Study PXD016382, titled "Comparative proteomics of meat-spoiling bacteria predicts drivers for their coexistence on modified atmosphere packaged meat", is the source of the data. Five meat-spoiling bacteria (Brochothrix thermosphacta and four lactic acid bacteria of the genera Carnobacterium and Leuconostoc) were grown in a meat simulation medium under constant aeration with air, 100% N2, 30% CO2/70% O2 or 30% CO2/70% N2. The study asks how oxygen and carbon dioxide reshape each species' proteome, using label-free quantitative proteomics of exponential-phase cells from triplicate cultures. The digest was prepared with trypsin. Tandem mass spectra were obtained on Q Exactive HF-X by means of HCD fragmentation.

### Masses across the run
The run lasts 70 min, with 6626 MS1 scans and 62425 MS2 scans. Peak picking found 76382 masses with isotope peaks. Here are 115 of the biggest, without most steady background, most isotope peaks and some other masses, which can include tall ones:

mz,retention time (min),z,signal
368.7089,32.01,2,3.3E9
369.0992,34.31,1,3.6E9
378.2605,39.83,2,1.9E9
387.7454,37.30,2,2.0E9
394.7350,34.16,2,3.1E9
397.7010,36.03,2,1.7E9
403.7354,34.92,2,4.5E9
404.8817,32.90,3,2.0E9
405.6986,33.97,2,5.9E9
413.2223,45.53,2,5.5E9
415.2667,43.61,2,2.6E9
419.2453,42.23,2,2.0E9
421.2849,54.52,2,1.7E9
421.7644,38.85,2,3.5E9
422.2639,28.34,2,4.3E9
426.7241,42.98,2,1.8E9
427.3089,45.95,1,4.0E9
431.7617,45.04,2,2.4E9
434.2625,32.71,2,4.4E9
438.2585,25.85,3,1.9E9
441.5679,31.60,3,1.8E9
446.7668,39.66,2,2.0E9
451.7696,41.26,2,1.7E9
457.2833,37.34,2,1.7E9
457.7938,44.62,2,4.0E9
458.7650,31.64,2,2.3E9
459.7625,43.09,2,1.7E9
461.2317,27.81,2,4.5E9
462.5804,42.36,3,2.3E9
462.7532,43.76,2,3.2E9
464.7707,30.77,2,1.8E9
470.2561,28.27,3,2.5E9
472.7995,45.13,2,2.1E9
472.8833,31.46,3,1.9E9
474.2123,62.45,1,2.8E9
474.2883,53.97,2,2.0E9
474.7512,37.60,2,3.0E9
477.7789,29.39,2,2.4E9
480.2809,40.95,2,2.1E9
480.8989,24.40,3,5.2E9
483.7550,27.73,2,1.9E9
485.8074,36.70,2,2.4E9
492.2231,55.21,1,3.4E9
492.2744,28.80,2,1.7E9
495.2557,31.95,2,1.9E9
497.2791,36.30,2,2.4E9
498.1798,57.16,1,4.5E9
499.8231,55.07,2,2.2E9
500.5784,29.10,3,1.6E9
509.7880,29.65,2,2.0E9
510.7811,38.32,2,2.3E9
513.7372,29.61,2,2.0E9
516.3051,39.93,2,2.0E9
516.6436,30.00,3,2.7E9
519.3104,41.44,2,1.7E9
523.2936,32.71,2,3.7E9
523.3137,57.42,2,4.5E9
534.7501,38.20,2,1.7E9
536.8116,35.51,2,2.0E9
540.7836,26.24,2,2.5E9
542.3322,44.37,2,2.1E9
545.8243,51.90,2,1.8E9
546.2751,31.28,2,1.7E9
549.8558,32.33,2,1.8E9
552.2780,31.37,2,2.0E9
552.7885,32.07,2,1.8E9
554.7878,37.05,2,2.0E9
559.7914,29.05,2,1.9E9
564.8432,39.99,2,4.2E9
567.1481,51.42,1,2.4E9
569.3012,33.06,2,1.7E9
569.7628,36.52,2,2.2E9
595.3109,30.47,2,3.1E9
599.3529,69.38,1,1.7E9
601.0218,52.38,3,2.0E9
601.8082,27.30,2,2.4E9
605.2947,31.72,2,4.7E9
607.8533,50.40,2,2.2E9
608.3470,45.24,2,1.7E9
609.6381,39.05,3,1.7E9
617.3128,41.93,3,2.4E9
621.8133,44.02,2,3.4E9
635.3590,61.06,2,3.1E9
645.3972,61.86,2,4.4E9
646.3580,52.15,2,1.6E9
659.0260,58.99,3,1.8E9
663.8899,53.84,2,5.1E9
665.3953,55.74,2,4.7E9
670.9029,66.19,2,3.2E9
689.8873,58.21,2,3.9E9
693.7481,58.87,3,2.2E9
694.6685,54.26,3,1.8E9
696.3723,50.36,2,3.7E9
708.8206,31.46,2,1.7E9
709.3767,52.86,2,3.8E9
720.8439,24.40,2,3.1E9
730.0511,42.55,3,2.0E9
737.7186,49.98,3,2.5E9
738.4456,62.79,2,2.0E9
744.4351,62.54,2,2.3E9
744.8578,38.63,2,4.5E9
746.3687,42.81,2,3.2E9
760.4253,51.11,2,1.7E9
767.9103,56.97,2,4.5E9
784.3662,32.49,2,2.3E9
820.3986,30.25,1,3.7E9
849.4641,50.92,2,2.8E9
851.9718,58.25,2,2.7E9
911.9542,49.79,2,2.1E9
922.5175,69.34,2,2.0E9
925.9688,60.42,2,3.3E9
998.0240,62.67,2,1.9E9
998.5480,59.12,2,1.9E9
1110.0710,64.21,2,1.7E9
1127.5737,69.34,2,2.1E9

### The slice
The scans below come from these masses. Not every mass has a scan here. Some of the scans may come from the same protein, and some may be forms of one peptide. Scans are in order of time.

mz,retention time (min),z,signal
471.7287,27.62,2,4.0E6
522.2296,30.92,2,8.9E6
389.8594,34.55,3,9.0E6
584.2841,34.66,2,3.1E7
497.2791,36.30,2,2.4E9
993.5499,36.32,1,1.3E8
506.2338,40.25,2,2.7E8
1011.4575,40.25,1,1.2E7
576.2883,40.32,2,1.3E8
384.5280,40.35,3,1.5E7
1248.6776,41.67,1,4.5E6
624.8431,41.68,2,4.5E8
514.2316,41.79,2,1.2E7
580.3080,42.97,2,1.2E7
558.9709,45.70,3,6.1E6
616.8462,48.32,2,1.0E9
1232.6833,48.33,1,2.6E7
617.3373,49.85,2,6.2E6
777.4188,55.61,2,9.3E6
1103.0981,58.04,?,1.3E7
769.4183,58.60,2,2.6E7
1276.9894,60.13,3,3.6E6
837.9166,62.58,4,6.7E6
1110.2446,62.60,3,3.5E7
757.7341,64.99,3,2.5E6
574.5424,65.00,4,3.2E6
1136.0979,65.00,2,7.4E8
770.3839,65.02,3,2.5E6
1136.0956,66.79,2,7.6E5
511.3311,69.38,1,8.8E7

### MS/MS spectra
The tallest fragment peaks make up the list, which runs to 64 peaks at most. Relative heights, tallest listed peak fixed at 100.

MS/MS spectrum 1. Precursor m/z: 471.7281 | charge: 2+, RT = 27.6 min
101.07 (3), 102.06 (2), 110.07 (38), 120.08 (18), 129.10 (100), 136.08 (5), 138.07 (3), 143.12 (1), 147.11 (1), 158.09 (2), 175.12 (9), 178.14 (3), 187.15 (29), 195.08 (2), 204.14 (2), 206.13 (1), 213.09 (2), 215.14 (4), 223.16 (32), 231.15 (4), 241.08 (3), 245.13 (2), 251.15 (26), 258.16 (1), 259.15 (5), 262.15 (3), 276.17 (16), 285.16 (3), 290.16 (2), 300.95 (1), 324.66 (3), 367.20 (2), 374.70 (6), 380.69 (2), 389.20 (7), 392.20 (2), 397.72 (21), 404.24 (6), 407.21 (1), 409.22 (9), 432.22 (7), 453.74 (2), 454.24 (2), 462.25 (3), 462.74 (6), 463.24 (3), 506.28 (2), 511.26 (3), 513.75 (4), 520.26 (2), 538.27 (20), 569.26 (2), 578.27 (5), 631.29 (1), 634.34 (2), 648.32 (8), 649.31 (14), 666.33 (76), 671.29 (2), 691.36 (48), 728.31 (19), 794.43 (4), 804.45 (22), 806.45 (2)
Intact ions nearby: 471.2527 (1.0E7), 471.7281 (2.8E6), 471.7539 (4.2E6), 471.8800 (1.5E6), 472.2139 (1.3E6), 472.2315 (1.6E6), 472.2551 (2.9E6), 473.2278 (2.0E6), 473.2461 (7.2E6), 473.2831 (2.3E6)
Possible identities:
  TLGC[Carbamidomethyl]GSYGK: 85%
Identified fragments: {"129.10": "y1-H2O+", "136.08": "immonium Y", "147.11": "y1+", "187.15": "a2+", "204.14": "y2+", "215.14": "b2+", "367.20": "y3+", "454.24": "y4+", "511.26": "y5+", "671.29": "y6+", "728.31": "y7+"}

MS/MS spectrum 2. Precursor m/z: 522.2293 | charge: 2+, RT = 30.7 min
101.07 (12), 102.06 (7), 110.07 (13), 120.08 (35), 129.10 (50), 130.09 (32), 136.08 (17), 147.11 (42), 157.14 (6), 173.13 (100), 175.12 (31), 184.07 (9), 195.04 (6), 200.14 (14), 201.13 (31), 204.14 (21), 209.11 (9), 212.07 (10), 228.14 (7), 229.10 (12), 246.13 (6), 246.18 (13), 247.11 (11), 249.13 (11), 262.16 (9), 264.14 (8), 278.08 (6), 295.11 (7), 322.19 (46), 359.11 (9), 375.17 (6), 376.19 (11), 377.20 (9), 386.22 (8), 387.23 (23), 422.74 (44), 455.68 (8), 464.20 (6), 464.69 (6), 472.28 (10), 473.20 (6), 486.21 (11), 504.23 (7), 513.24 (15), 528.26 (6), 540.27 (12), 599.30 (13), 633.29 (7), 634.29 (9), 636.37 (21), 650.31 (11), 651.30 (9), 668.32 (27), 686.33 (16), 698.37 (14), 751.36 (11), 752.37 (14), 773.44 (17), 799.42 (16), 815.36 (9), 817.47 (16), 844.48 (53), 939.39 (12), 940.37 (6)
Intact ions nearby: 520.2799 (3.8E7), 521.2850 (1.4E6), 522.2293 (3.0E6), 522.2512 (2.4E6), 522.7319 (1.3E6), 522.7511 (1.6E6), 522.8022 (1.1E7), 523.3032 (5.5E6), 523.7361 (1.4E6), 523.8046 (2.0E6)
Possible identities:
  NNM[Oxidation]QW[Dioxidation]FR: 90%
Identified fragments: {"101.07": "immonium Q", "120.08": "immonium F", "175.12": "y1+", "212.07": "b2-NH3+", "229.10": "b2+", "322.19": "y2+", "359.11": "b3-NH3+", "540.27": "y3+", "650.31": "y4-H2O+", "651.30": "y4-NH3+", "668.32": "y4+", "751.36": "y5-CH4SO+", "815.36": "y5+"}

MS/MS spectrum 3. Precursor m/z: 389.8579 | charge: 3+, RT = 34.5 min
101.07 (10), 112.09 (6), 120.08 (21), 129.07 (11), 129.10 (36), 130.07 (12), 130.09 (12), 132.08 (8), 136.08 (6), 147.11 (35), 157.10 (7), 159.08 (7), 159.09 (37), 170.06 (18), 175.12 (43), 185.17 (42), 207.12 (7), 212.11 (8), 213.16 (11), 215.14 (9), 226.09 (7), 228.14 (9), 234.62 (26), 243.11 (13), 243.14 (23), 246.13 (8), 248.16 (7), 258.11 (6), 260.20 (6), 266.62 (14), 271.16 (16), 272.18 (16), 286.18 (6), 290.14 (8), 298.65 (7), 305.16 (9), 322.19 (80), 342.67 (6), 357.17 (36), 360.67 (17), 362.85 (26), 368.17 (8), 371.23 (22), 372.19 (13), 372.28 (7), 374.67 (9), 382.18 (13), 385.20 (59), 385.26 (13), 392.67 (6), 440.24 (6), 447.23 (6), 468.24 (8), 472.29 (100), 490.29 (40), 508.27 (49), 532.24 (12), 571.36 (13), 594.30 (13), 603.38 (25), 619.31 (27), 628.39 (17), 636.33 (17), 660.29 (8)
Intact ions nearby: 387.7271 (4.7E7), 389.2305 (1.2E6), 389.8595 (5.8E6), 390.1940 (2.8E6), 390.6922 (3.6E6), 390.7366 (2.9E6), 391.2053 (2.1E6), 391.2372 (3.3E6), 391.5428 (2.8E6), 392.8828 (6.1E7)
Possible identities:
  RNNM[Oxidation]QWFR: 99%
Identified fragments: {"101.07": "immonium Q", "112.09": "immonium R-NH3", "120.08": "immonium F", "159.09": "immonium W", "175.12": "y1+", "246.13": "y3-NH3++", "258.11": "b4-NH3++", "266.62": "b4++", "271.16": "b2+", "305.16": "y2-NH3+", "322.19": "y2+", "368.17": "b3-NH3+", "385.20": "b3+", "468.24": "b4-CH4SO+", "508.27": "y3+", "532.24": "b4+", "619.31": "y4-NH3+", "636.33": "y4+", "660.29": "b5+"}

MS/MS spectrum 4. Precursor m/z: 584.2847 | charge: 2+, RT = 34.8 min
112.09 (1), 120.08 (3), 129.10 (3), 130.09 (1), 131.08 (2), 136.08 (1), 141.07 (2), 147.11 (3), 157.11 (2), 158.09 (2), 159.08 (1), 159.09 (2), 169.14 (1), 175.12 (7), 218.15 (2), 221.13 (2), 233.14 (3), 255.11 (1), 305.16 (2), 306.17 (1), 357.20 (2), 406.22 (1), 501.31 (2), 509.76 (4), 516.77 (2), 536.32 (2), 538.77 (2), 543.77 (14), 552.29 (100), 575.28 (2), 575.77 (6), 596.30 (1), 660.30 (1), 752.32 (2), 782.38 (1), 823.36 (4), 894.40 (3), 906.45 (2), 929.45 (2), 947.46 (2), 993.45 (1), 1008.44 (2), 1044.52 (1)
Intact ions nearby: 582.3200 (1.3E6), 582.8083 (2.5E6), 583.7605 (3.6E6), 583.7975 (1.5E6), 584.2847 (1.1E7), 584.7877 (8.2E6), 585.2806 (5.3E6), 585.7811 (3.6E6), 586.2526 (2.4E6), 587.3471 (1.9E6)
Possible identities:
  RNNM[Oxidation]QWFR: 90%
Identified fragments: {"120.08": "immonium F", "158.09": "y1-NH3+", "159.09": "immonium W", "175.12": "y1+", "305.16": "y2-NH3+", "357.20": "a3+", "575.28": "precursor-H2O++", "575.77": "precursor-NH3++", "660.30": "b5+", "993.45": "b7+"}

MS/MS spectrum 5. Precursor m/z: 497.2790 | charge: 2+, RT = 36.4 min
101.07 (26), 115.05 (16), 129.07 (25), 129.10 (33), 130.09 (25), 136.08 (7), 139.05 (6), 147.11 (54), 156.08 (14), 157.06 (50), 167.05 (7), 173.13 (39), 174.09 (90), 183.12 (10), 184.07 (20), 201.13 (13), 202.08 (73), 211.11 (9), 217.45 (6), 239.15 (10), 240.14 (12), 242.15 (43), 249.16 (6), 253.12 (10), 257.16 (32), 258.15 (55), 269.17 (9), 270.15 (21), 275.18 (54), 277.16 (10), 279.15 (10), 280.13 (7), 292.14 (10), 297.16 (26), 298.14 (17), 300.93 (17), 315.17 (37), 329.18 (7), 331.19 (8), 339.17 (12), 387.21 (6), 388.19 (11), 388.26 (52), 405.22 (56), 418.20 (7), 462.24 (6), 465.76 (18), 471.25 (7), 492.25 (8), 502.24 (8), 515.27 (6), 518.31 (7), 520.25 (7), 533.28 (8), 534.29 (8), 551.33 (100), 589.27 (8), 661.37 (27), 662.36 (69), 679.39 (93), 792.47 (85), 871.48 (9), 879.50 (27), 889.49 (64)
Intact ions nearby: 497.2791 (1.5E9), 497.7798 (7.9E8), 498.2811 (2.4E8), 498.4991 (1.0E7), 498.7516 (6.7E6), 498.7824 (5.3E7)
Possible identities:
  NSLQYLQK: 99%
Identified fragments: {"101.07": "immonium Q", "129.10": "y1-H2O+", "130.09": "y1-NH3+", "136.08": "immonium Y", "147.11": "y1+", "173.13": "int. SL-CO", "174.09": "a2+", "183.12": "int. SL-H2O", "184.07": "b2-H2O+", "201.13": "int. SL", "202.08": "b2+", "242.15": "int. LQ", "249.16": "int. YL-CO", "257.16": "y2-H2O+", "258.15": "y2-NH3+", "275.18": "y2+", "277.16": "int. YL", "292.14": "int. QY", "297.16": "b3-H2O+", "298.14": "b3-NH3+", "315.17": "b3+", "329.18": "int. SLQ", "388.26": "y3+", "405.22": "int. LQY", "492.25": "int. SLQY", "518.31": "int. LQYL", "533.28": "int. QYLQ", "534.29": "y4-NH3+", "551.33": "y4+", "589.27": "b5-NH3+", "662.36": "y5-NH3+", "679.39": "y5+", "792.47": "y6+", "879.50": "y7+"}

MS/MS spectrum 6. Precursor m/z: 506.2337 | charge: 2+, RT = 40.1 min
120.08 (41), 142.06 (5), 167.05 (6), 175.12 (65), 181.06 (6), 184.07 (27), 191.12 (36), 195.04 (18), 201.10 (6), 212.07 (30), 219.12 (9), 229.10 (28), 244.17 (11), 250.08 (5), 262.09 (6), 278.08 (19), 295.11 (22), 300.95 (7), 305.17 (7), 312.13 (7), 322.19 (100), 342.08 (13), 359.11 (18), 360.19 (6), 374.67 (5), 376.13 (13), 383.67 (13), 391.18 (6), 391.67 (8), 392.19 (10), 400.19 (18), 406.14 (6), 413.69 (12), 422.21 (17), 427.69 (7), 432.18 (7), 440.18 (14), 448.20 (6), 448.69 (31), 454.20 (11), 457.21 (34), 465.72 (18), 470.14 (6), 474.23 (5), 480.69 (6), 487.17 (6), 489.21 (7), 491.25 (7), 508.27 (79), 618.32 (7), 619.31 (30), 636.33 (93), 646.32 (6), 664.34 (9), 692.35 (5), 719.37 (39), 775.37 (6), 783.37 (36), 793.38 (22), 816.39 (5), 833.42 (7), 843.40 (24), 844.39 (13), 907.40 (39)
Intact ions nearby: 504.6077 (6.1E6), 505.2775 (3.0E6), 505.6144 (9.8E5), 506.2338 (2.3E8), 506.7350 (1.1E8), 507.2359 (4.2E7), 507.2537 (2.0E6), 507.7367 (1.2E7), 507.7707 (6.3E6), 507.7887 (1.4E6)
Compared with scan 2, this peptide measures about 31.99 Da lighter. Shared peaks include that scan's b2+, y1+ and y2+. Moved by the same mass: scan 2's y3+ to 508.27, y4+ to 636.33, y5+ to 783.37.
Possible identities:
  NNM[Oxidation]QWFR: 99%
Identified fragments: {"120.08": "immonium F", "175.12": "y1+", "201.10": "a2+", "212.07": "b2-NH3+", "229.10": "b2+", "262.09": "int. NM[Oxidation]", "305.17": "y2-NH3+", "312.13": "b3-CH4SO+", "322.19": "y2+", "359.11": "b3-NH3+", "360.19": "y5-CH4SO++", "376.13": "b3+", "383.67": "y5-NH3++", "392.19": "y5++", "487.17": "b4-NH3+", "491.25": "y3-NH3+", "508.27": "y3+", "618.32": "y4-H2O+", "619.31": "y4-NH3+", "636.33": "y4+", "719.37": "y5-CH4SO+", "783.37": "y5+", "833.42": "y6-CH4SO+"}

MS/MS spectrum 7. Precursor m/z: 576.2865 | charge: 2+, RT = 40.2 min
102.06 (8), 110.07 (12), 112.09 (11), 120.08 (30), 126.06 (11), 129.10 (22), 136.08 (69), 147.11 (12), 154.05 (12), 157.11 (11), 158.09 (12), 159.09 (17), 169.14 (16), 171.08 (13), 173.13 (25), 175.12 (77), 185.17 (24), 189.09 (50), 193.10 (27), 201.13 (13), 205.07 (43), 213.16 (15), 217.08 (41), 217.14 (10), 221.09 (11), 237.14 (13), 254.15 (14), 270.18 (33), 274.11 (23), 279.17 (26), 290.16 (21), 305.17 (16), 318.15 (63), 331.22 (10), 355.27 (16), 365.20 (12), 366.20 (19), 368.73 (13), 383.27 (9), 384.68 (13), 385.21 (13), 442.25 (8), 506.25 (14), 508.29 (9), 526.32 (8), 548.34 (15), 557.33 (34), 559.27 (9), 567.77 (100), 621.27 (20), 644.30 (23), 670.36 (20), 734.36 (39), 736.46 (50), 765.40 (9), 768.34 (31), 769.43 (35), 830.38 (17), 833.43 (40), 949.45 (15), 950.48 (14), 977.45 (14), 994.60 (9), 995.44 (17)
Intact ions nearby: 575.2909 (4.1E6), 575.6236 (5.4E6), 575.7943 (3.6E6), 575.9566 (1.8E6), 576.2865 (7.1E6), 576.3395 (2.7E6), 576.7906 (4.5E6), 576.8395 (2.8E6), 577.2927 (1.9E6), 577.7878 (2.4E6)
Against scan 4, this peptide measures about 16.00 Da lighter. The peaks in common include that scan's y1+. Shifted by that mass: scan 4's b5+ to 644.30, b7+ to 977.45.
Possible identities:
  RNNMQWFR: 99%
Identified fragments: {"112.09": "immonium R-NH3", "120.08": "immonium F", "157.11": "y1-H2O+", "158.09": "y1-NH3+", "159.09": "immonium W", "175.12": "y1+", "305.17": "y2-NH3+", "567.77": "precursor-NH3++", "644.30": "b5+", "830.38": "b6+", "949.45": "a7+", "977.45": "b7+"}

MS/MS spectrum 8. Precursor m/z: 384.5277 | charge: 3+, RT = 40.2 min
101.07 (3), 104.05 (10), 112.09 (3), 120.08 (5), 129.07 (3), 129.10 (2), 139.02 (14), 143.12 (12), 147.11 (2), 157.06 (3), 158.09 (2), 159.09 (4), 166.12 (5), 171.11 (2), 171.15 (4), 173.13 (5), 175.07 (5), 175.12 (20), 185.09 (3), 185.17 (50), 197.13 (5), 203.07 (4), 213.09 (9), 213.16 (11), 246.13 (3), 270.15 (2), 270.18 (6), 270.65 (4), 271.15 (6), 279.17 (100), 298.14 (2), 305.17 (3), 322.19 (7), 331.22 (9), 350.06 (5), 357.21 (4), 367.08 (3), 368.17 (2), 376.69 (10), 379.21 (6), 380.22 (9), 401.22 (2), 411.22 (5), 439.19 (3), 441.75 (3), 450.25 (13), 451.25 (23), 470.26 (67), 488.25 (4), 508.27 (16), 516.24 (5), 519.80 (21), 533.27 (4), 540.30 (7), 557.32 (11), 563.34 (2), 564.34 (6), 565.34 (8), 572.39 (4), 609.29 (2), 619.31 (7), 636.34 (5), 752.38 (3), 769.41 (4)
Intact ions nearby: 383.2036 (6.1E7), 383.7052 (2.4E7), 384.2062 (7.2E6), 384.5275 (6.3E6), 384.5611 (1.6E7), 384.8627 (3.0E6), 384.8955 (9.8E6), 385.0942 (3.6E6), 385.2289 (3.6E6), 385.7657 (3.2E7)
Compared with scan 3, the neutral mass is about 15.99 Da lighter. The peaks in common include that scan's b2+, y1+, y2+, y3+ and y4+. Shifted by that mass: that scan's b4+ to 516.24.
Possible identities:
  RNNMQWFR: 99%
Identified fragments: {"101.07": "immonium Q", "104.05": "immonium M", "112.09": "immonium R-NH3", "120.08": "immonium F", "158.09": "y1-NH3+", "159.09": "immonium W", "175.12": "y1+", "246.13": "y3-NH3++", "271.15": "b2+", "305.17": "y2-NH3+", "322.19": "y2+", "357.21": "a3+", "368.17": "b3-NH3+", "488.25": "a4+", "508.27": "y3+", "516.24": "b4+", "619.31": "y4-NH3+", "636.34": "y4+"}

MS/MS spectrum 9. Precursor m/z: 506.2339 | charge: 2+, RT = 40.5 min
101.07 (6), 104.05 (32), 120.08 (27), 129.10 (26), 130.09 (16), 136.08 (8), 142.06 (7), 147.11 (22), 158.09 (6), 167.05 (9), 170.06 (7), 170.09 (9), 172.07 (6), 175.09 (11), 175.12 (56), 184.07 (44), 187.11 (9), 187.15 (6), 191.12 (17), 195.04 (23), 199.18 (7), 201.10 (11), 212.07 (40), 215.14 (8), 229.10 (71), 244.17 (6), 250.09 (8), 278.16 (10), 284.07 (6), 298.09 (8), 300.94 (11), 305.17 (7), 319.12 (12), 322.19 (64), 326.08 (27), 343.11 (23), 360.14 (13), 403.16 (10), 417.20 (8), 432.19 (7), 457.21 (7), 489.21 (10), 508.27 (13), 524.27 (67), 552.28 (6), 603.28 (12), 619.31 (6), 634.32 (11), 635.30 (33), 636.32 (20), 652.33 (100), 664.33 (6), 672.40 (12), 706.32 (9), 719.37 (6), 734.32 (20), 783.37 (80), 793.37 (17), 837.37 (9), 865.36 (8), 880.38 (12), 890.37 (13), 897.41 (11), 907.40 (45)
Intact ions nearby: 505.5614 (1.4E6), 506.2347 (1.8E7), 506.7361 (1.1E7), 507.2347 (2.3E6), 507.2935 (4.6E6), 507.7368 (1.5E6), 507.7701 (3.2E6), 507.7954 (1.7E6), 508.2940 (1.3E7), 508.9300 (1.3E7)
The same precursor as scan 6 and at about the same time. A modification may sit on another residue here, which would move the fragments between the two sites. The peaks in common include scan 6's b2+, y1+, y2+ and y5+.
Possible identities:
  NNMQW[Oxidation]FR: 98%
Identified fragments: {"101.07": "immonium Q", "104.05": "immonium M", "120.08": "immonium F", "158.09": "y1-NH3+", "175.12": "y1+", "201.10": "a2+", "212.07": "b2-NH3+", "229.10": "b2+", "305.17": "y2-NH3+", "322.19": "y2+", "343.11": "b3-NH3+", "360.14": "b3+", "524.27": "y3+", "634.32": "y4-H2O+", "635.30": "y4-NH3+", "652.33": "y4+", "783.37": "y5+", "880.38": "y6-NH3+", "897.41": "y6+"}

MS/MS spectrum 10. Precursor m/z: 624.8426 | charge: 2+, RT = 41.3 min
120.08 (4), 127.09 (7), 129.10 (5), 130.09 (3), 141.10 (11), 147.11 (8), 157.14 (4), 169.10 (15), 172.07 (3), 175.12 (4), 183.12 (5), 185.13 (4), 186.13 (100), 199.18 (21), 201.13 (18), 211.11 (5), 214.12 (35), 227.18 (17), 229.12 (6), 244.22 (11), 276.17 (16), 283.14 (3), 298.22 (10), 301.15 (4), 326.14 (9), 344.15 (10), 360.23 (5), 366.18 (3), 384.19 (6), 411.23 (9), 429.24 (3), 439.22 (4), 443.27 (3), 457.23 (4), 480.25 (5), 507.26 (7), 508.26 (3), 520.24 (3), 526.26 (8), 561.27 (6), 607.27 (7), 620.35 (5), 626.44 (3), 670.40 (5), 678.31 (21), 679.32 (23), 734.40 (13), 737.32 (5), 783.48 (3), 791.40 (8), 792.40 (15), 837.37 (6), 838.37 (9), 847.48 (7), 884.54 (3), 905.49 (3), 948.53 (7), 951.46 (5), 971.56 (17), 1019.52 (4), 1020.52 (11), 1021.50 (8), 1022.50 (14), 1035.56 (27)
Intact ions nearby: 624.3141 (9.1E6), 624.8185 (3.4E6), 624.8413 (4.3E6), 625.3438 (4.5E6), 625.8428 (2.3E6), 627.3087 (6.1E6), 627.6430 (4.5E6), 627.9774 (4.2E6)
Possible identities:
  NVSTINLM[Oxidation]NVK: 99%
Identified fragments: {"129.10": "y1-H2O+", "130.09": "y1-NH3+", "147.11": "y1+", "186.13": "a2+", "214.12": "b2+", "283.14": "b3-H2O+", "301.15": "b3+", "360.23": "y3+", "384.19": "b4-H2O+", "443.27": "y4-CH4SO+", "507.26": "y4+", "620.35": "y5+", "670.40": "y6-CH4SO+", "734.40": "y6+", "783.48": "y7-CH4SO+", "847.48": "y7+", "884.54": "y8-CH4SO+", "948.53": "y8+", "971.56": "y9-CH4SO+", "1035.56": "y9+"}
Looks chimeric with: EVDLIASEDTR, charge 2, m/z 624.32; its peaks: y1+ 175.12, b2+ 229.12, y2+ 276.17, b3+ 344.15, b4+ 457.23, y4+ 520.24, y6+ 678.31, y7+ 791.40, y9+ 1019.52

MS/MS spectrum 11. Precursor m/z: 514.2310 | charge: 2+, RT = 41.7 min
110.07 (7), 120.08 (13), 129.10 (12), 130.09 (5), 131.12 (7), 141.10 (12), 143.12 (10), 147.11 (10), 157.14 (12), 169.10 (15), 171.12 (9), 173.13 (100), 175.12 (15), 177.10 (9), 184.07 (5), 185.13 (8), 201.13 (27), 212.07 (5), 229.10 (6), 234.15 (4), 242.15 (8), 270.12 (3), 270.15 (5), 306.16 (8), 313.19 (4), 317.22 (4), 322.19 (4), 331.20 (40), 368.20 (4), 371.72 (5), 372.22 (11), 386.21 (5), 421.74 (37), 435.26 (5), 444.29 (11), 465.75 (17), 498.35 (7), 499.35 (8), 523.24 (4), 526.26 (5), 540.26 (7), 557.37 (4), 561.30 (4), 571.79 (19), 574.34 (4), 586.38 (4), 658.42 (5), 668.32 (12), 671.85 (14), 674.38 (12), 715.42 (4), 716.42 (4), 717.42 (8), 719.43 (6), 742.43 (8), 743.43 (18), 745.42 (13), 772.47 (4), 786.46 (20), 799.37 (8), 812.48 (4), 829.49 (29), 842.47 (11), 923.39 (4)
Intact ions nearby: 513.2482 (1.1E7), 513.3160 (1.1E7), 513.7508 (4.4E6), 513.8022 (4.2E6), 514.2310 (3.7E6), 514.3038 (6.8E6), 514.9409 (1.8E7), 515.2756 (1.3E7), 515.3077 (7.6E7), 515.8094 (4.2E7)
Possible identities:
  NNMQW[Dioxidation]FR: 40%
Identified fragments: {"120.08": "immonium F", "175.12": "y1+", "212.07": "b2-NH3+", "229.10": "b2+", "322.19": "y2+", "523.24": "y3-NH3+", "540.26": "y3+", "668.32": "y4+", "799.37": "y5+"}

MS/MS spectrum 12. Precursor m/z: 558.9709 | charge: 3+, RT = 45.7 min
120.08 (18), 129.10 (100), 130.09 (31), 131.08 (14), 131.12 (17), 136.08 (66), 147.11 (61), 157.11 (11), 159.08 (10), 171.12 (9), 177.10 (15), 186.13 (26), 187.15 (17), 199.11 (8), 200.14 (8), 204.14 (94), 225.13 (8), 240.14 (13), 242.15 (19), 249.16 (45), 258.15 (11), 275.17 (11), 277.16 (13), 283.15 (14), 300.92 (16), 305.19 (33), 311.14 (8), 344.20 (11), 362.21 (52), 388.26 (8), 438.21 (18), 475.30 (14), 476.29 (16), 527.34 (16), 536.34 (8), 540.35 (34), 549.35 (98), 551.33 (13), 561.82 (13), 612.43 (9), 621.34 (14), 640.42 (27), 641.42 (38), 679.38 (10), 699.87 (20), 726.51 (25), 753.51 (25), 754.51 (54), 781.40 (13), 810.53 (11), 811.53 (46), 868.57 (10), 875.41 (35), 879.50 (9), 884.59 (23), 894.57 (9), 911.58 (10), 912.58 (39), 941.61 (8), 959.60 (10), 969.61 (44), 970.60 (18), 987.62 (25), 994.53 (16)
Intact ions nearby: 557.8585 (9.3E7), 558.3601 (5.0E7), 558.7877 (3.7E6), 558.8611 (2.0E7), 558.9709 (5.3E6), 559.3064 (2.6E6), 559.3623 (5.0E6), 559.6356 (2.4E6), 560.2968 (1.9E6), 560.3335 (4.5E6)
Compared with scan 5, this peptide measures about 681.35 Da heavier. The peaks in common include scan 5's y1+, y2+, y3+, y4+, y5+ and y7+.
Possible identities:
  IYFEKN[Deamidated]SLQYLQK: 99%
Identified fragments: {"120.08": "immonium F", "129.10": "y1-H2O+", "130.09": "y1-NH3+", "136.08": "immonium Y", "147.11": "y1+", "249.16": "a2+", "258.15": "y2-NH3+", "275.17": "y2+", "277.16": "b2+", "388.26": "y3+", "551.33": "y4+", "561.82": "y9++", "679.38": "y5+", "699.87": "y11++", "781.40": "y12++", "879.50": "y7+", "994.53": "y8+"}

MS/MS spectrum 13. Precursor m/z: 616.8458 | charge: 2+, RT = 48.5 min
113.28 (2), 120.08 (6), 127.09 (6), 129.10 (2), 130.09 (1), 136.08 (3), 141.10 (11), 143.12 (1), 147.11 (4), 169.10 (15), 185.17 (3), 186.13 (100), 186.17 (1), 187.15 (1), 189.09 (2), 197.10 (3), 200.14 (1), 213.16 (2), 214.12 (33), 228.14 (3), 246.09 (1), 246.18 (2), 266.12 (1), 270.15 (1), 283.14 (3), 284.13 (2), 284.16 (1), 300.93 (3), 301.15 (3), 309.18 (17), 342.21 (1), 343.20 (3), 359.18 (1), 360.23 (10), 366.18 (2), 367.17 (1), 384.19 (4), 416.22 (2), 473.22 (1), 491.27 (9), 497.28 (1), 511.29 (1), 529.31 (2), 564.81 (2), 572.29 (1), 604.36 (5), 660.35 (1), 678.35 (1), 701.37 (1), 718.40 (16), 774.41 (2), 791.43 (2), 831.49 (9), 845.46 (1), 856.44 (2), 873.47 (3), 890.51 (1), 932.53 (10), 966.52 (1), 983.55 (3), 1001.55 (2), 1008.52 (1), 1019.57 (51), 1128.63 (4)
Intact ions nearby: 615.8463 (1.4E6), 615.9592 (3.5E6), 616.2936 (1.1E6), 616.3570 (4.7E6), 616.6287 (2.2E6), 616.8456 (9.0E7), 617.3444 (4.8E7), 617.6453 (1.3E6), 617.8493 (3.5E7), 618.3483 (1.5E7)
Relative to scan 10, the neutral mass is about 15.99 Da lighter. Shared peaks include that scan's b2+, b3+, y1+ and y3+. Moved by the same mass: that scan's y4+ to 491.27, y5+ to 604.36, y6+ to 718.40, y7+ to 831.49, y8+ to 932.53.
Possible identities:
  NVSTINLMNVK: 99%
Identified fragments: {"129.10": "y1-H2O+", "130.09": "y1-NH3+", "147.11": "y1+", "186.13": "a2+", "189.09": "int. ST", "197.10": "b2-NH3+", "200.14": "int. IN-CO", "214.12": "b2+", "228.14": "int. IN", "246.09": "int. MN", "246.18": "y2+", "283.14": "b3-H2O+", "284.13": "b3-NH3+", "301.15": "b3+", "343.20": "y3-NH3+", "359.18": "int. NLM", "360.23": "y3+", "384.19": "b4-H2O+", "416.22": "int. STIN", "473.22": "int. NLMN", "491.27": "y4+", "497.28": "b5-H2O+", "604.36": "y5+", "701.37": "y6-NH3+", "718.40": "y6+", "831.49": "y7+", "856.44": "b8-NH3+", "873.47": "b8+", "932.53": "y8+", "1001.55": "y9-H2O+", "1019.57": "y9+"}

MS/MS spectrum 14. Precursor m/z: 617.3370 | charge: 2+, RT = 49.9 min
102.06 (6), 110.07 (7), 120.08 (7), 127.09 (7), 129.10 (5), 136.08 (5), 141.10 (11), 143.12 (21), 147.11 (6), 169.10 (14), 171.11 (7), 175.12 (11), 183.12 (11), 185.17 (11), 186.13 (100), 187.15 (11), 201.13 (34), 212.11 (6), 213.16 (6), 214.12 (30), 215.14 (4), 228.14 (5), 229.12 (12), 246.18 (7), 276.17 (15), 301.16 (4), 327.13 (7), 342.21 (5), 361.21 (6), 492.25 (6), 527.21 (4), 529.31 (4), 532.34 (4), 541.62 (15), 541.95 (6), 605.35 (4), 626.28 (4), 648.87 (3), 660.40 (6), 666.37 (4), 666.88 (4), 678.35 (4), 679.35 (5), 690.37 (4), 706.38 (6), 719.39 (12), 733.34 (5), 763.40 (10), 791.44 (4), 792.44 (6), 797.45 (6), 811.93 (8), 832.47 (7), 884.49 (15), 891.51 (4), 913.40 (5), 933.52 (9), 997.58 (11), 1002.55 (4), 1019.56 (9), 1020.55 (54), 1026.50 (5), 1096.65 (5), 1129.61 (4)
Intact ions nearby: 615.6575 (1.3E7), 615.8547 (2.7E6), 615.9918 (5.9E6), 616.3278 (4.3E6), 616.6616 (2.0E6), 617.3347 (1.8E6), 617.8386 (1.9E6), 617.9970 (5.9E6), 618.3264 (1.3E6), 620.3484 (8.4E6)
Compared with scan 13, the neutral mass is about 0.98 Da heavier. Shared peaks include scan 13's b2+, b3+, y1+ and y2+. Moved by the same mass: that scan's y3+ to 361.21, y4+ to 492.25, y5+ to 605.35, y6+ to 719.39, y7+ to 832.47.
Possible identities:
  NVSTINLMN[Deamidated]VK: 99%
Identified fragments: {"129.10": "y1-H2O+", "147.11": "y1+", "186.13": "a2+", "214.12": "b2+", "246.18": "y2+", "301.16": "b3+", "361.21": "y3+", "492.25": "y4+", "605.35": "y5+", "719.39": "y6+", "832.47": "y7+", "933.52": "y8+", "1002.55": "y9-H2O+", "1020.55": "y9+"}

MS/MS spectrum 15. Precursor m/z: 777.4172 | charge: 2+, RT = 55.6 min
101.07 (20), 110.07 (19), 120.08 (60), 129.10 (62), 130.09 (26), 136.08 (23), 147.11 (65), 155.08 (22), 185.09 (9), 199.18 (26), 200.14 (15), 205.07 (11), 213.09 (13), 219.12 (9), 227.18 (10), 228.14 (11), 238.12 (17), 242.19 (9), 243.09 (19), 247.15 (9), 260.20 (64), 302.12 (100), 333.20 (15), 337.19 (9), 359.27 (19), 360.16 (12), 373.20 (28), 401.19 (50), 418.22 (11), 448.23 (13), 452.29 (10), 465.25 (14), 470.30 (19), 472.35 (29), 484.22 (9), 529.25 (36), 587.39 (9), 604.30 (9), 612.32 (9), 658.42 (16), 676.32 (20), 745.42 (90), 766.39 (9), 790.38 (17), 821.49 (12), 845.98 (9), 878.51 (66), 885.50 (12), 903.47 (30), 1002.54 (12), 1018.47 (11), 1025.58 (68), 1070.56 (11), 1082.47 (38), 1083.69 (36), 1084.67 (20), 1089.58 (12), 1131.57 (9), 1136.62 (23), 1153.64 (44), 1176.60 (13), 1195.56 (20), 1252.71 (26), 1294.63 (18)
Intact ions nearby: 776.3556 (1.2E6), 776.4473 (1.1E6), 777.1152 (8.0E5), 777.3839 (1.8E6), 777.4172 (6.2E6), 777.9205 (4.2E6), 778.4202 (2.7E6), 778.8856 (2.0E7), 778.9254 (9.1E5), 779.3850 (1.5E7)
Possible identities:
  PGM[Oxidation]VQFGYADLVIK: 98%
Identified fragments: {"101.07": "immonium Q", "120.08": "immonium F", "129.10": "y1-H2O+", "130.09": "y1-NH3+", "136.08": "immonium Y", "147.11": "y1+", "155.08": "b2+", "200.14": "int. VQ-CO", "205.07": "int. GM[Oxidation]", "228.14": "int. VQ", "238.12": "b3-CH4SO+", "242.19": "y2-H2O+", "260.20": "y2+", "302.12": "b3+", "337.19": "b4-CH4SO+", "359.27": "y3+", "373.20": "a4+", "401.19": "b4+", "465.25": "b5-CH4SO+", "472.35": "y4+", "529.25": "b5+", "587.39": "y5+", "612.32": "b6-CH4SO+", "658.42": "y6+", "676.32": "b6+", "745.42": "precursor-CH4SO++", "821.49": "y7+", "878.51": "y8+", "1018.47": "b10-CH4SO+", "1025.58": "y9+", "1082.47": "b10+", "1131.57": "b11-CH4SO+", "1136.62": "y10-NH3+", "1153.64": "y10+", "1195.56": "b11+", "1252.71": "y11+", "1294.63": "b12+"}

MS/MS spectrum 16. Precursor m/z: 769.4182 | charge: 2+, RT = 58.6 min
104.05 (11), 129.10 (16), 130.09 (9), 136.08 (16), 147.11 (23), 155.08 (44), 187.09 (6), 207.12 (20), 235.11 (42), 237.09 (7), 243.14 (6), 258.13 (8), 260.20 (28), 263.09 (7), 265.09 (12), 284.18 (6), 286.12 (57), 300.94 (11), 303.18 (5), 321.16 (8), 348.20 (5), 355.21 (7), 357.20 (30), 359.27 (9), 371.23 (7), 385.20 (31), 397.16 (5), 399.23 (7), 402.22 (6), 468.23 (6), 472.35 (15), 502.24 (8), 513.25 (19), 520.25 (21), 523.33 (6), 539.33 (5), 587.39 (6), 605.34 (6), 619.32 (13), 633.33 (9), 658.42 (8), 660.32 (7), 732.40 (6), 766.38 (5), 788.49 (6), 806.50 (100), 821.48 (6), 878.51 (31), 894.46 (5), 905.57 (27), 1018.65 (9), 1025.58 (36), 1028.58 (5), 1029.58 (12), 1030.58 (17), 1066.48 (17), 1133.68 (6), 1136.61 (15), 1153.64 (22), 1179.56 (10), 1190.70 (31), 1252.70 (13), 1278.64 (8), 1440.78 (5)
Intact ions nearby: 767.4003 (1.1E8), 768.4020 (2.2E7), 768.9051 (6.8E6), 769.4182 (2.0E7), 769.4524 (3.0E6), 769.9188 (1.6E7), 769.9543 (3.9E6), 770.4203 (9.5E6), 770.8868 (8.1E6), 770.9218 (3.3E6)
Relative to scan 15, this peptide measures about 16.00 Da lighter. Recurring here: scan 15's y3+, y4+, y6+, y7+, y8+, y9+, y10+ and y11+. Moved by the same mass: scan 15's b3+ to 286.12, b4+ to 385.20, b5+ to 513.25, b6+ to 660.32, b10+ to 1066.48.
Possible identities:
  PGMVQFGYADLVIK: 99%
Identified fragments: {"104.05": "immonium M", "129.10": "y1-H2O+", "130.09": "y1-NH3+", "136.08": "immonium Y", "147.11": "y1+", "155.08": "b2+", "207.12": "int. YA-CO", "235.11": "int. YA", "258.13": "a3+", "260.20": "y2+", "286.12": "b3+", "357.20": "a4+", "359.27": "y3+", "385.20": "b4+", "399.23": "int. ADLV", "472.35": "y4+", "513.25": "b5+", "658.42": "y6+", "660.32": "b6+", "821.48": "y7+", "878.51": "y8+", "1025.58": "y9+", "1066.48": "b10+", "1136.61": "y10-NH3+", "1153.64": "y10+", "1179.56": "b11+", "1252.70": "y11+", "1278.64": "b12+", "1440.78": "y13+"}

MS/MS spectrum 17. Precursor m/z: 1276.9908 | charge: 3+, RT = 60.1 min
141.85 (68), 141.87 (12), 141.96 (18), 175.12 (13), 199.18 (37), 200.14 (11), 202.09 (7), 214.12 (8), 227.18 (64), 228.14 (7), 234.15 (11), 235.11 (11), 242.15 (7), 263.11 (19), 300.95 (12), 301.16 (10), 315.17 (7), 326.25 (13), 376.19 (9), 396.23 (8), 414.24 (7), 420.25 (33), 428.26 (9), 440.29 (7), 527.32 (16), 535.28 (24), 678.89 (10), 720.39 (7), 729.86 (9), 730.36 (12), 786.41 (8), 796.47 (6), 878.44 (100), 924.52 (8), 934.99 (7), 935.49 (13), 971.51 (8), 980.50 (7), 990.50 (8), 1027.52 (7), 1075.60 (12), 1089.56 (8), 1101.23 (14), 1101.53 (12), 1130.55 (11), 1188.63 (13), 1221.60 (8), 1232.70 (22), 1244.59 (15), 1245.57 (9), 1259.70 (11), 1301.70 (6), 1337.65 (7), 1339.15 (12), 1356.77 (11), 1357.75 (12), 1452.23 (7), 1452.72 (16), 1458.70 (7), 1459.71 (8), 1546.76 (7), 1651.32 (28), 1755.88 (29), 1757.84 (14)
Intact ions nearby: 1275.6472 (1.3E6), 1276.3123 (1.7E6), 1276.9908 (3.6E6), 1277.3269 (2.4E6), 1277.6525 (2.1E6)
Possible identities:
  ILVNSPTAQGGIGDLYNNMIPSLTLGC[Carbamidomethyl]GSYGKN[Deamidated]SVSK selected as M+2: 90%
Identified fragments: {"199.18": "a2+", "202.09": "int. NS", "214.12": "int. VN", "227.18": "b2+", "228.14": "int. GGI", "234.15": "y2+", "301.16": "int. VNS", "326.25": "b3+", "414.24": "int. LVNS", "420.25": "y4+", "440.29": "b4+", "527.32": "b5+", "535.28": "y5+", "720.39": "y7+", "729.86": "y14++", "730.36": "y14++ 13C", "786.41": "y15++", "796.47": "b8+", "878.44": "y17++", "924.52": "b9+", "934.99": "y18++", "935.49": "y18++ 13C", "1027.52": "y10+", "1244.59": "y12+", "1452.23": "y28++", "1452.72": "y28++ 13C", "1458.70": "y14+", "1459.71": "y14+ 13C", "1755.88": "y17+"}

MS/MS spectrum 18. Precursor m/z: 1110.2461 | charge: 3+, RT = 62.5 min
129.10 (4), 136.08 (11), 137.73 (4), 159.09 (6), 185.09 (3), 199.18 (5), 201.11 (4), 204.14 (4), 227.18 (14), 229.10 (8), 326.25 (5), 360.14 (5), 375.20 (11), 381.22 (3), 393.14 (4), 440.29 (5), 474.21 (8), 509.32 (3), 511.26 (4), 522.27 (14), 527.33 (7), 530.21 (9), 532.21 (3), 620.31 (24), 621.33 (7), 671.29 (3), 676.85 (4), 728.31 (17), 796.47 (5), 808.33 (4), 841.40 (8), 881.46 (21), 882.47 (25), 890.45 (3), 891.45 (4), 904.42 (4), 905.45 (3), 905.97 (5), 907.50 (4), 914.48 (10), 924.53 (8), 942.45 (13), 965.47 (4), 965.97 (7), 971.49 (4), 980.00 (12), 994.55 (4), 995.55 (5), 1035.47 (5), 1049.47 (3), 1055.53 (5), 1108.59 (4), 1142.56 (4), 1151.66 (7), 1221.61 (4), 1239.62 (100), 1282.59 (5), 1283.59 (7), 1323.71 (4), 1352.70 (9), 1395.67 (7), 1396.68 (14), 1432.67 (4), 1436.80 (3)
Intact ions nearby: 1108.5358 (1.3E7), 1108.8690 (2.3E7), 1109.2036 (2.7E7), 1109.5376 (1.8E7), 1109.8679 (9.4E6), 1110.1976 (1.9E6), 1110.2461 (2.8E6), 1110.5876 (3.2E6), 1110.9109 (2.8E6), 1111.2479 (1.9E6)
Possible identities:
  ILVNSPTAQGGIGDLYNNM[Oxidation]IPSLTLGC[Carbamidomethyl]GSYGK selected as M+2: 85%
Identified fragments: {"129.10": "y1-H2O+", "136.08": "immonium Y", "185.09": "int. SP", "199.18": "a2+", "204.14": "y2+", "227.18": "b2+", "326.25": "b3+", "440.29": "b4+", "509.32": "b5-H2O+", "511.26": "y5+", "527.33": "b5+", "620.31": "y12++", "671.29": "y6+", "676.85": "y13++", "728.31": "y7+", "796.47": "b8+", "841.40": "y8+", "907.50": "b9-NH3+", "924.53": "b9+", "942.45": "y9+", "1055.53": "y10+", "1142.56": "y11+", "1151.66": "b12+", "1221.61": "y12-H2O+", "1239.62": "y12+", "1323.71": "b14+", "1352.70": "y13+", "1436.80": "b15+"}

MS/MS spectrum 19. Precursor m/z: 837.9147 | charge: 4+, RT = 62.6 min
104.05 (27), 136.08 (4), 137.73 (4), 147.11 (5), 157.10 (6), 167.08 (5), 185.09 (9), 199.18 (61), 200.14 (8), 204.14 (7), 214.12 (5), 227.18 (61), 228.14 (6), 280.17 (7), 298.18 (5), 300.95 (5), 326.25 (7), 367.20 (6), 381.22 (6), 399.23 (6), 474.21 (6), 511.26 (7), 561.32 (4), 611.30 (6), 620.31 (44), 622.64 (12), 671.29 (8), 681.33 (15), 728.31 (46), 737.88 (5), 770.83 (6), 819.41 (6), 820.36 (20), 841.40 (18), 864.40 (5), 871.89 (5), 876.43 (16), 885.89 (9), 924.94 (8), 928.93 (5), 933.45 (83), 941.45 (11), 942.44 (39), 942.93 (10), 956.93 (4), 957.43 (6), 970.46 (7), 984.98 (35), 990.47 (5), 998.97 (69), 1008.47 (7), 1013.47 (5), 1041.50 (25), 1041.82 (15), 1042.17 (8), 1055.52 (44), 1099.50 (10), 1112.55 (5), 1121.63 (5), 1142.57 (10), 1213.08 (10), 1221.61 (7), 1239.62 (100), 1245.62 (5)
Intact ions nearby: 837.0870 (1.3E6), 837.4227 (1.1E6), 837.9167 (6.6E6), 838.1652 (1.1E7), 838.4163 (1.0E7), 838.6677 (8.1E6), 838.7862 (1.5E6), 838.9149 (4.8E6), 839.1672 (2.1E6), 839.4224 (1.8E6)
Possible identities: none found

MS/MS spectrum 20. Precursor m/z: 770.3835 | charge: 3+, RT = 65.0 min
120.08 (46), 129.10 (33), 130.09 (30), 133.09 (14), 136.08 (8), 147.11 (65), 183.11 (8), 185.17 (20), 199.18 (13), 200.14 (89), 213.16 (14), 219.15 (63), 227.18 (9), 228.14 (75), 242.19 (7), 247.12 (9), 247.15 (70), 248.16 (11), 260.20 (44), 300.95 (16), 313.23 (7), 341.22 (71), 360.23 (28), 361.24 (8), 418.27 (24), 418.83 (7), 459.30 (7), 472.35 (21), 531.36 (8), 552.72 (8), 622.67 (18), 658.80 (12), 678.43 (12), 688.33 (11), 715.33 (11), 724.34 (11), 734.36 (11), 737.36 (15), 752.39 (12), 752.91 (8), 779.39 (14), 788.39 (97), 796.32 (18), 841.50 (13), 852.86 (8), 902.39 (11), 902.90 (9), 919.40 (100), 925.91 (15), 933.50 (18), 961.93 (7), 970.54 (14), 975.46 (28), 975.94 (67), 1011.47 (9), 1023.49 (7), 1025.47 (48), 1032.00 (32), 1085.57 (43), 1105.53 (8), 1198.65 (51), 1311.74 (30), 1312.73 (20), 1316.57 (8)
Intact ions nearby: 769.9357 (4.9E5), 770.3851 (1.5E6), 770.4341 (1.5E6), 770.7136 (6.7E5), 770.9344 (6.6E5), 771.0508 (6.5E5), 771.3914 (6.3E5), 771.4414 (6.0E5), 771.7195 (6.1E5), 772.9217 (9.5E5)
Possible identities: no peptide assigned

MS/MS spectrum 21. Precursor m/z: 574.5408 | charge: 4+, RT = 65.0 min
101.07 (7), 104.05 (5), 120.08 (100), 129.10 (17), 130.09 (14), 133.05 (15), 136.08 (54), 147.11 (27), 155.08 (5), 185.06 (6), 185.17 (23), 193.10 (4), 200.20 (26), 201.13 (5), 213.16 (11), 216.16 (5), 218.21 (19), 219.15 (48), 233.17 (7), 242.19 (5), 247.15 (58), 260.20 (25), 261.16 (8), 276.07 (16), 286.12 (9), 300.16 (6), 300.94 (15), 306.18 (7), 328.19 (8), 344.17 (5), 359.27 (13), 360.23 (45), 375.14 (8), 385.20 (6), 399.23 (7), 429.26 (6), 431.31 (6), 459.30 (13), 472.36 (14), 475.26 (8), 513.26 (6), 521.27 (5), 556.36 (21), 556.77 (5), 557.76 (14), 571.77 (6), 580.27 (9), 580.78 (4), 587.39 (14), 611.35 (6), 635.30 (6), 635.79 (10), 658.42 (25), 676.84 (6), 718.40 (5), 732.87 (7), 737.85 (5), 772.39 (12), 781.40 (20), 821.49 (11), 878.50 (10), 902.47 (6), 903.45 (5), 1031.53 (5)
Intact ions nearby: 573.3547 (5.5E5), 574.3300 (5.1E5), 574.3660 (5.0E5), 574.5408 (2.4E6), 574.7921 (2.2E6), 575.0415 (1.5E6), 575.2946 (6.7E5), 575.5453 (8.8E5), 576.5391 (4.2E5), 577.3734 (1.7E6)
Possible identities: unassigned

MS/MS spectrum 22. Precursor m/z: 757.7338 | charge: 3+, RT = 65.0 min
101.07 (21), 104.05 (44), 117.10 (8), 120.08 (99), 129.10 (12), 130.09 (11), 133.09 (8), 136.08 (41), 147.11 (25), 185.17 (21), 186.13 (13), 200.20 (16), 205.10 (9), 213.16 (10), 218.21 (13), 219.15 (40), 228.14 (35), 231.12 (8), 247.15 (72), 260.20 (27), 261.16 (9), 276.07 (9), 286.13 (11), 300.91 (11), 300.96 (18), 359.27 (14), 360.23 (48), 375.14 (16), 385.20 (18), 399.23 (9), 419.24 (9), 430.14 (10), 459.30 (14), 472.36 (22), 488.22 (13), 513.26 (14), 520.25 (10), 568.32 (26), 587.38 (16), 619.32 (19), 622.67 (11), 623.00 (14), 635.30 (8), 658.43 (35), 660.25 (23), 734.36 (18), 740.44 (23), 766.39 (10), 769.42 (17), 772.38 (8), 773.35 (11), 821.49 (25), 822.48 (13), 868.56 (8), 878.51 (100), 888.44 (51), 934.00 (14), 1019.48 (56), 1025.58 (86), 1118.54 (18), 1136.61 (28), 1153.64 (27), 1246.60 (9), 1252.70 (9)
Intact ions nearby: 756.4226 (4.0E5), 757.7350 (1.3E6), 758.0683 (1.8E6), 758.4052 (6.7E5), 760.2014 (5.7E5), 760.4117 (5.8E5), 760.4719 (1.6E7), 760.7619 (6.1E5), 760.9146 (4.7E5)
Against scan 16, this peptide measures about 733.36 Da heavier. Shared peaks include that scan's y3+, y4+, y6+, y7+, y8+, y9+, y10+ and y11+. Moved by the same mass: scan 16's b2+ to 888.44 (b8+ here), b3+ to 1019.48 (b9+ here), b4+ to 1118.54 (b10+ here), b5+ to 1246.60 (b11+ here).
Possible identities:
  VFLVC[Carbamidomethyl]DPGMVQFGYADLVIK: 99%
Identified fragments: {"101.07": "immonium Q", "104.05": "immonium M", "120.08": "immonium F", "129.10": "y1-H2O+", "130.09": "y1-NH3+", "136.08": "immonium Y", "147.11": "y1+", "185.17": "int. LV-CO", "205.10": "int. FG", "213.16": "int. LV", "219.15": "a2+", "228.14": "int. VQ", "231.12": "int. MV", "247.15": "b2+", "260.20": "y2+", "261.16": "int. FL", "276.07": "int. C[Carbamidomethyl]D", "286.13": "int. PGM", "359.27": "y3+", "360.23": "b3+", "375.14": "int. VC[Carbamidomethyl]D", "385.20": "int. PGMV", "430.14": "int. C[Carbamidomethyl]DPG", "459.30": "b4+", "472.36": "y4+", "488.22": "int. LVC[Carbamidomethyl]D", "513.26": "int. PGMVQ", "568.32": "y10-H2O++", "587.38": "y5+", "619.32": "b5+", "658.43": "y6+", "734.36": "b6+", "769.42": "y14++", "821.49": "y7+", "878.51": "y8+", "888.44": "b8+", "1019.48": "b9+", "1025.58": "y9+", "1118.54": "b10+", "1136.61": "y10-NH3+", "1153.64": "y10+", "1246.60": "b11+", "1252.70": "y11+"}

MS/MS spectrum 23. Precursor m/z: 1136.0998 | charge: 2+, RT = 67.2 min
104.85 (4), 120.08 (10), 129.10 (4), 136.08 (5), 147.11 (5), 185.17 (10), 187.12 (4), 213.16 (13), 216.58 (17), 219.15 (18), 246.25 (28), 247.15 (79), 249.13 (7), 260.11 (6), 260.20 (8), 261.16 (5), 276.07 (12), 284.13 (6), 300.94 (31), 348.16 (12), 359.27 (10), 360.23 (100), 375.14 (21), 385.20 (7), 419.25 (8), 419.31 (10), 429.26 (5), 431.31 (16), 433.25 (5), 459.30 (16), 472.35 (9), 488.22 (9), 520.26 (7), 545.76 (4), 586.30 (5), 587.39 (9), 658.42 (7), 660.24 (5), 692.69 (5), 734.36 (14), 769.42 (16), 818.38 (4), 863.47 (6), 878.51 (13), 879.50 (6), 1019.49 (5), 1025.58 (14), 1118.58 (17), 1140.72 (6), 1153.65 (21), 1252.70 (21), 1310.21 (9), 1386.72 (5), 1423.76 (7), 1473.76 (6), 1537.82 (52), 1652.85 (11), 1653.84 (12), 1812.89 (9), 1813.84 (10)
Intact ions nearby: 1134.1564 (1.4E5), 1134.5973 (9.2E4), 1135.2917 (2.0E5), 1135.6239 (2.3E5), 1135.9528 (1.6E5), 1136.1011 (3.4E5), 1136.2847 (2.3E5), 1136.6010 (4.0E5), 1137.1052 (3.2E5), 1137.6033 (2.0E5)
The same neutral mass as scan 22, at another charge, but 2 min later. Recurring here: scan 22's y4+, y5+, y6+, y8+, y9+, y10+, y11+ and y14++.
Possible identities:
  VFLVC[Carbamidomethyl]DPGMVQFGYADLVIK: 99%
Identified fragments: {"120.08": "immonium F", "129.10": "y1-H2O+", "136.08": "immonium Y", "147.11": "y1+", "185.17": "int. LV-CO", "213.16": "int. LV", "219.15": "a2+", "247.15": "b2+", "260.11": "int. VC[Carbamidomethyl]", "260.20": "y2+", "261.16": "int. FL", "276.07": "int. C[Carbamidomethyl]D", "359.27": "y3+", "360.23": "b3+", "375.14": "int. VC[Carbamidomethyl]D", "385.20": "int. PGMV", "431.31": "a4+", "459.30": "b4+", "472.35": "y4+", "488.22": "int. LVC[Carbamidomethyl]D", "520.26": "int. FLVC[Carbamidomethyl]", "587.39": "y5+", "658.42": "y6+", "734.36": "b6+", "769.42": "y14++", "878.51": "y8+", "1019.49": "b9+", "1025.58": "y9+", "1153.65": "y10+", "1252.70": "y11+", "1423.76": "y13-NH3+", "1537.82": "y14+", "1652.85": "y15+", "1653.84": "y15+ 13C", "1812.89": "y16+"}

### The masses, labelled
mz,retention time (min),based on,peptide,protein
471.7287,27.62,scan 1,TLGC[Carbamidomethyl]GSYGK,adhE
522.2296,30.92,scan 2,NNM[Oxidation]QW[Dioxidation]FR,adhE
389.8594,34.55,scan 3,RNNM[Oxidation]QWFR,adhE
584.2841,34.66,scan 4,RNNM[Oxidation]QWFR,adhE
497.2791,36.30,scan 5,NSLQYLQK,adhE
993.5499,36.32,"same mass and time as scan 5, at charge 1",NSLQYLQK,adhE
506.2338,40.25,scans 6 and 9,NNM[Oxidation]QWFR,adhE
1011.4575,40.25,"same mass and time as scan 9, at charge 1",NNMQW[Oxidation]FR,adhE
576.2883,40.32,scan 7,RNNMQWFR,adhE
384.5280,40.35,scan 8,RNNMQWFR,adhE
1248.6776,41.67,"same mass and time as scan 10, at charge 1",NVSTINLM[Oxidation]NVK,adhE
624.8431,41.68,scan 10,NVSTINLM[Oxidation]NVK,adhE
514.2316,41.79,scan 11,NNMQW[Dioxidation]FR (only a guess),"adhE, if the peptide is right"
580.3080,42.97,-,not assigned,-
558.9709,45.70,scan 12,IYFEKN[Deamidated]SLQYLQK,adhE
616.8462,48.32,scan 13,NVSTINLMNVK,adhE
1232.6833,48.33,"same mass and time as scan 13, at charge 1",NVSTINLMNVK,adhE
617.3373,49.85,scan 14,NVSTINLMN[Deamidated]VK,adhE
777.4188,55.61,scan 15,PGM[Oxidation]VQFGYADLVIK,adhE
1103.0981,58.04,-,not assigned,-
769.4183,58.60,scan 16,PGMVQFGYADLVIK,adhE
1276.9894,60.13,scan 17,ILVNSPTAQGGIGDLYNNMIPSLTLGC[Carbamidomethyl]GSYGKN[Deamidated]SVSK selected as M+2,adhE
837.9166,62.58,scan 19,not assigned,-
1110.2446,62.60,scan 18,ILVNSPTAQGGIGDLYNNM[Oxidation]IPSLTLGC[Carbamidomethyl]GSYGK selected as M+2,adhE
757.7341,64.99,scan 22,VFLVC[Carbamidomethyl]DPGMVQFGYADLVIK,adhE
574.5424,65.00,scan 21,not assigned,-
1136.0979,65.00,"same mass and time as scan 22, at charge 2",VFLVC[Carbamidomethyl]DPGMVQFGYADLVIK,adhE
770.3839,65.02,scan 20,not assigned,-
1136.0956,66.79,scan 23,VFLVC[Carbamidomethyl]DPGMVQFGYADLVIK,adhE
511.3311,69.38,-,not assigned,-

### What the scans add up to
- Scans 1, 2, 3, 4, 5, 6, 7, 8, 9, 10, 12, 13, 14, 15, 16, 17, 18, 22 and 23: 10 peptides of Aldehyde-alcohol dehydrogenase (adhE, A0AAW9JXB7). These scans cover residues 406-453, 459-466, 471-483 and 490-509 of its 869 residues. Scan 11 may belong here too.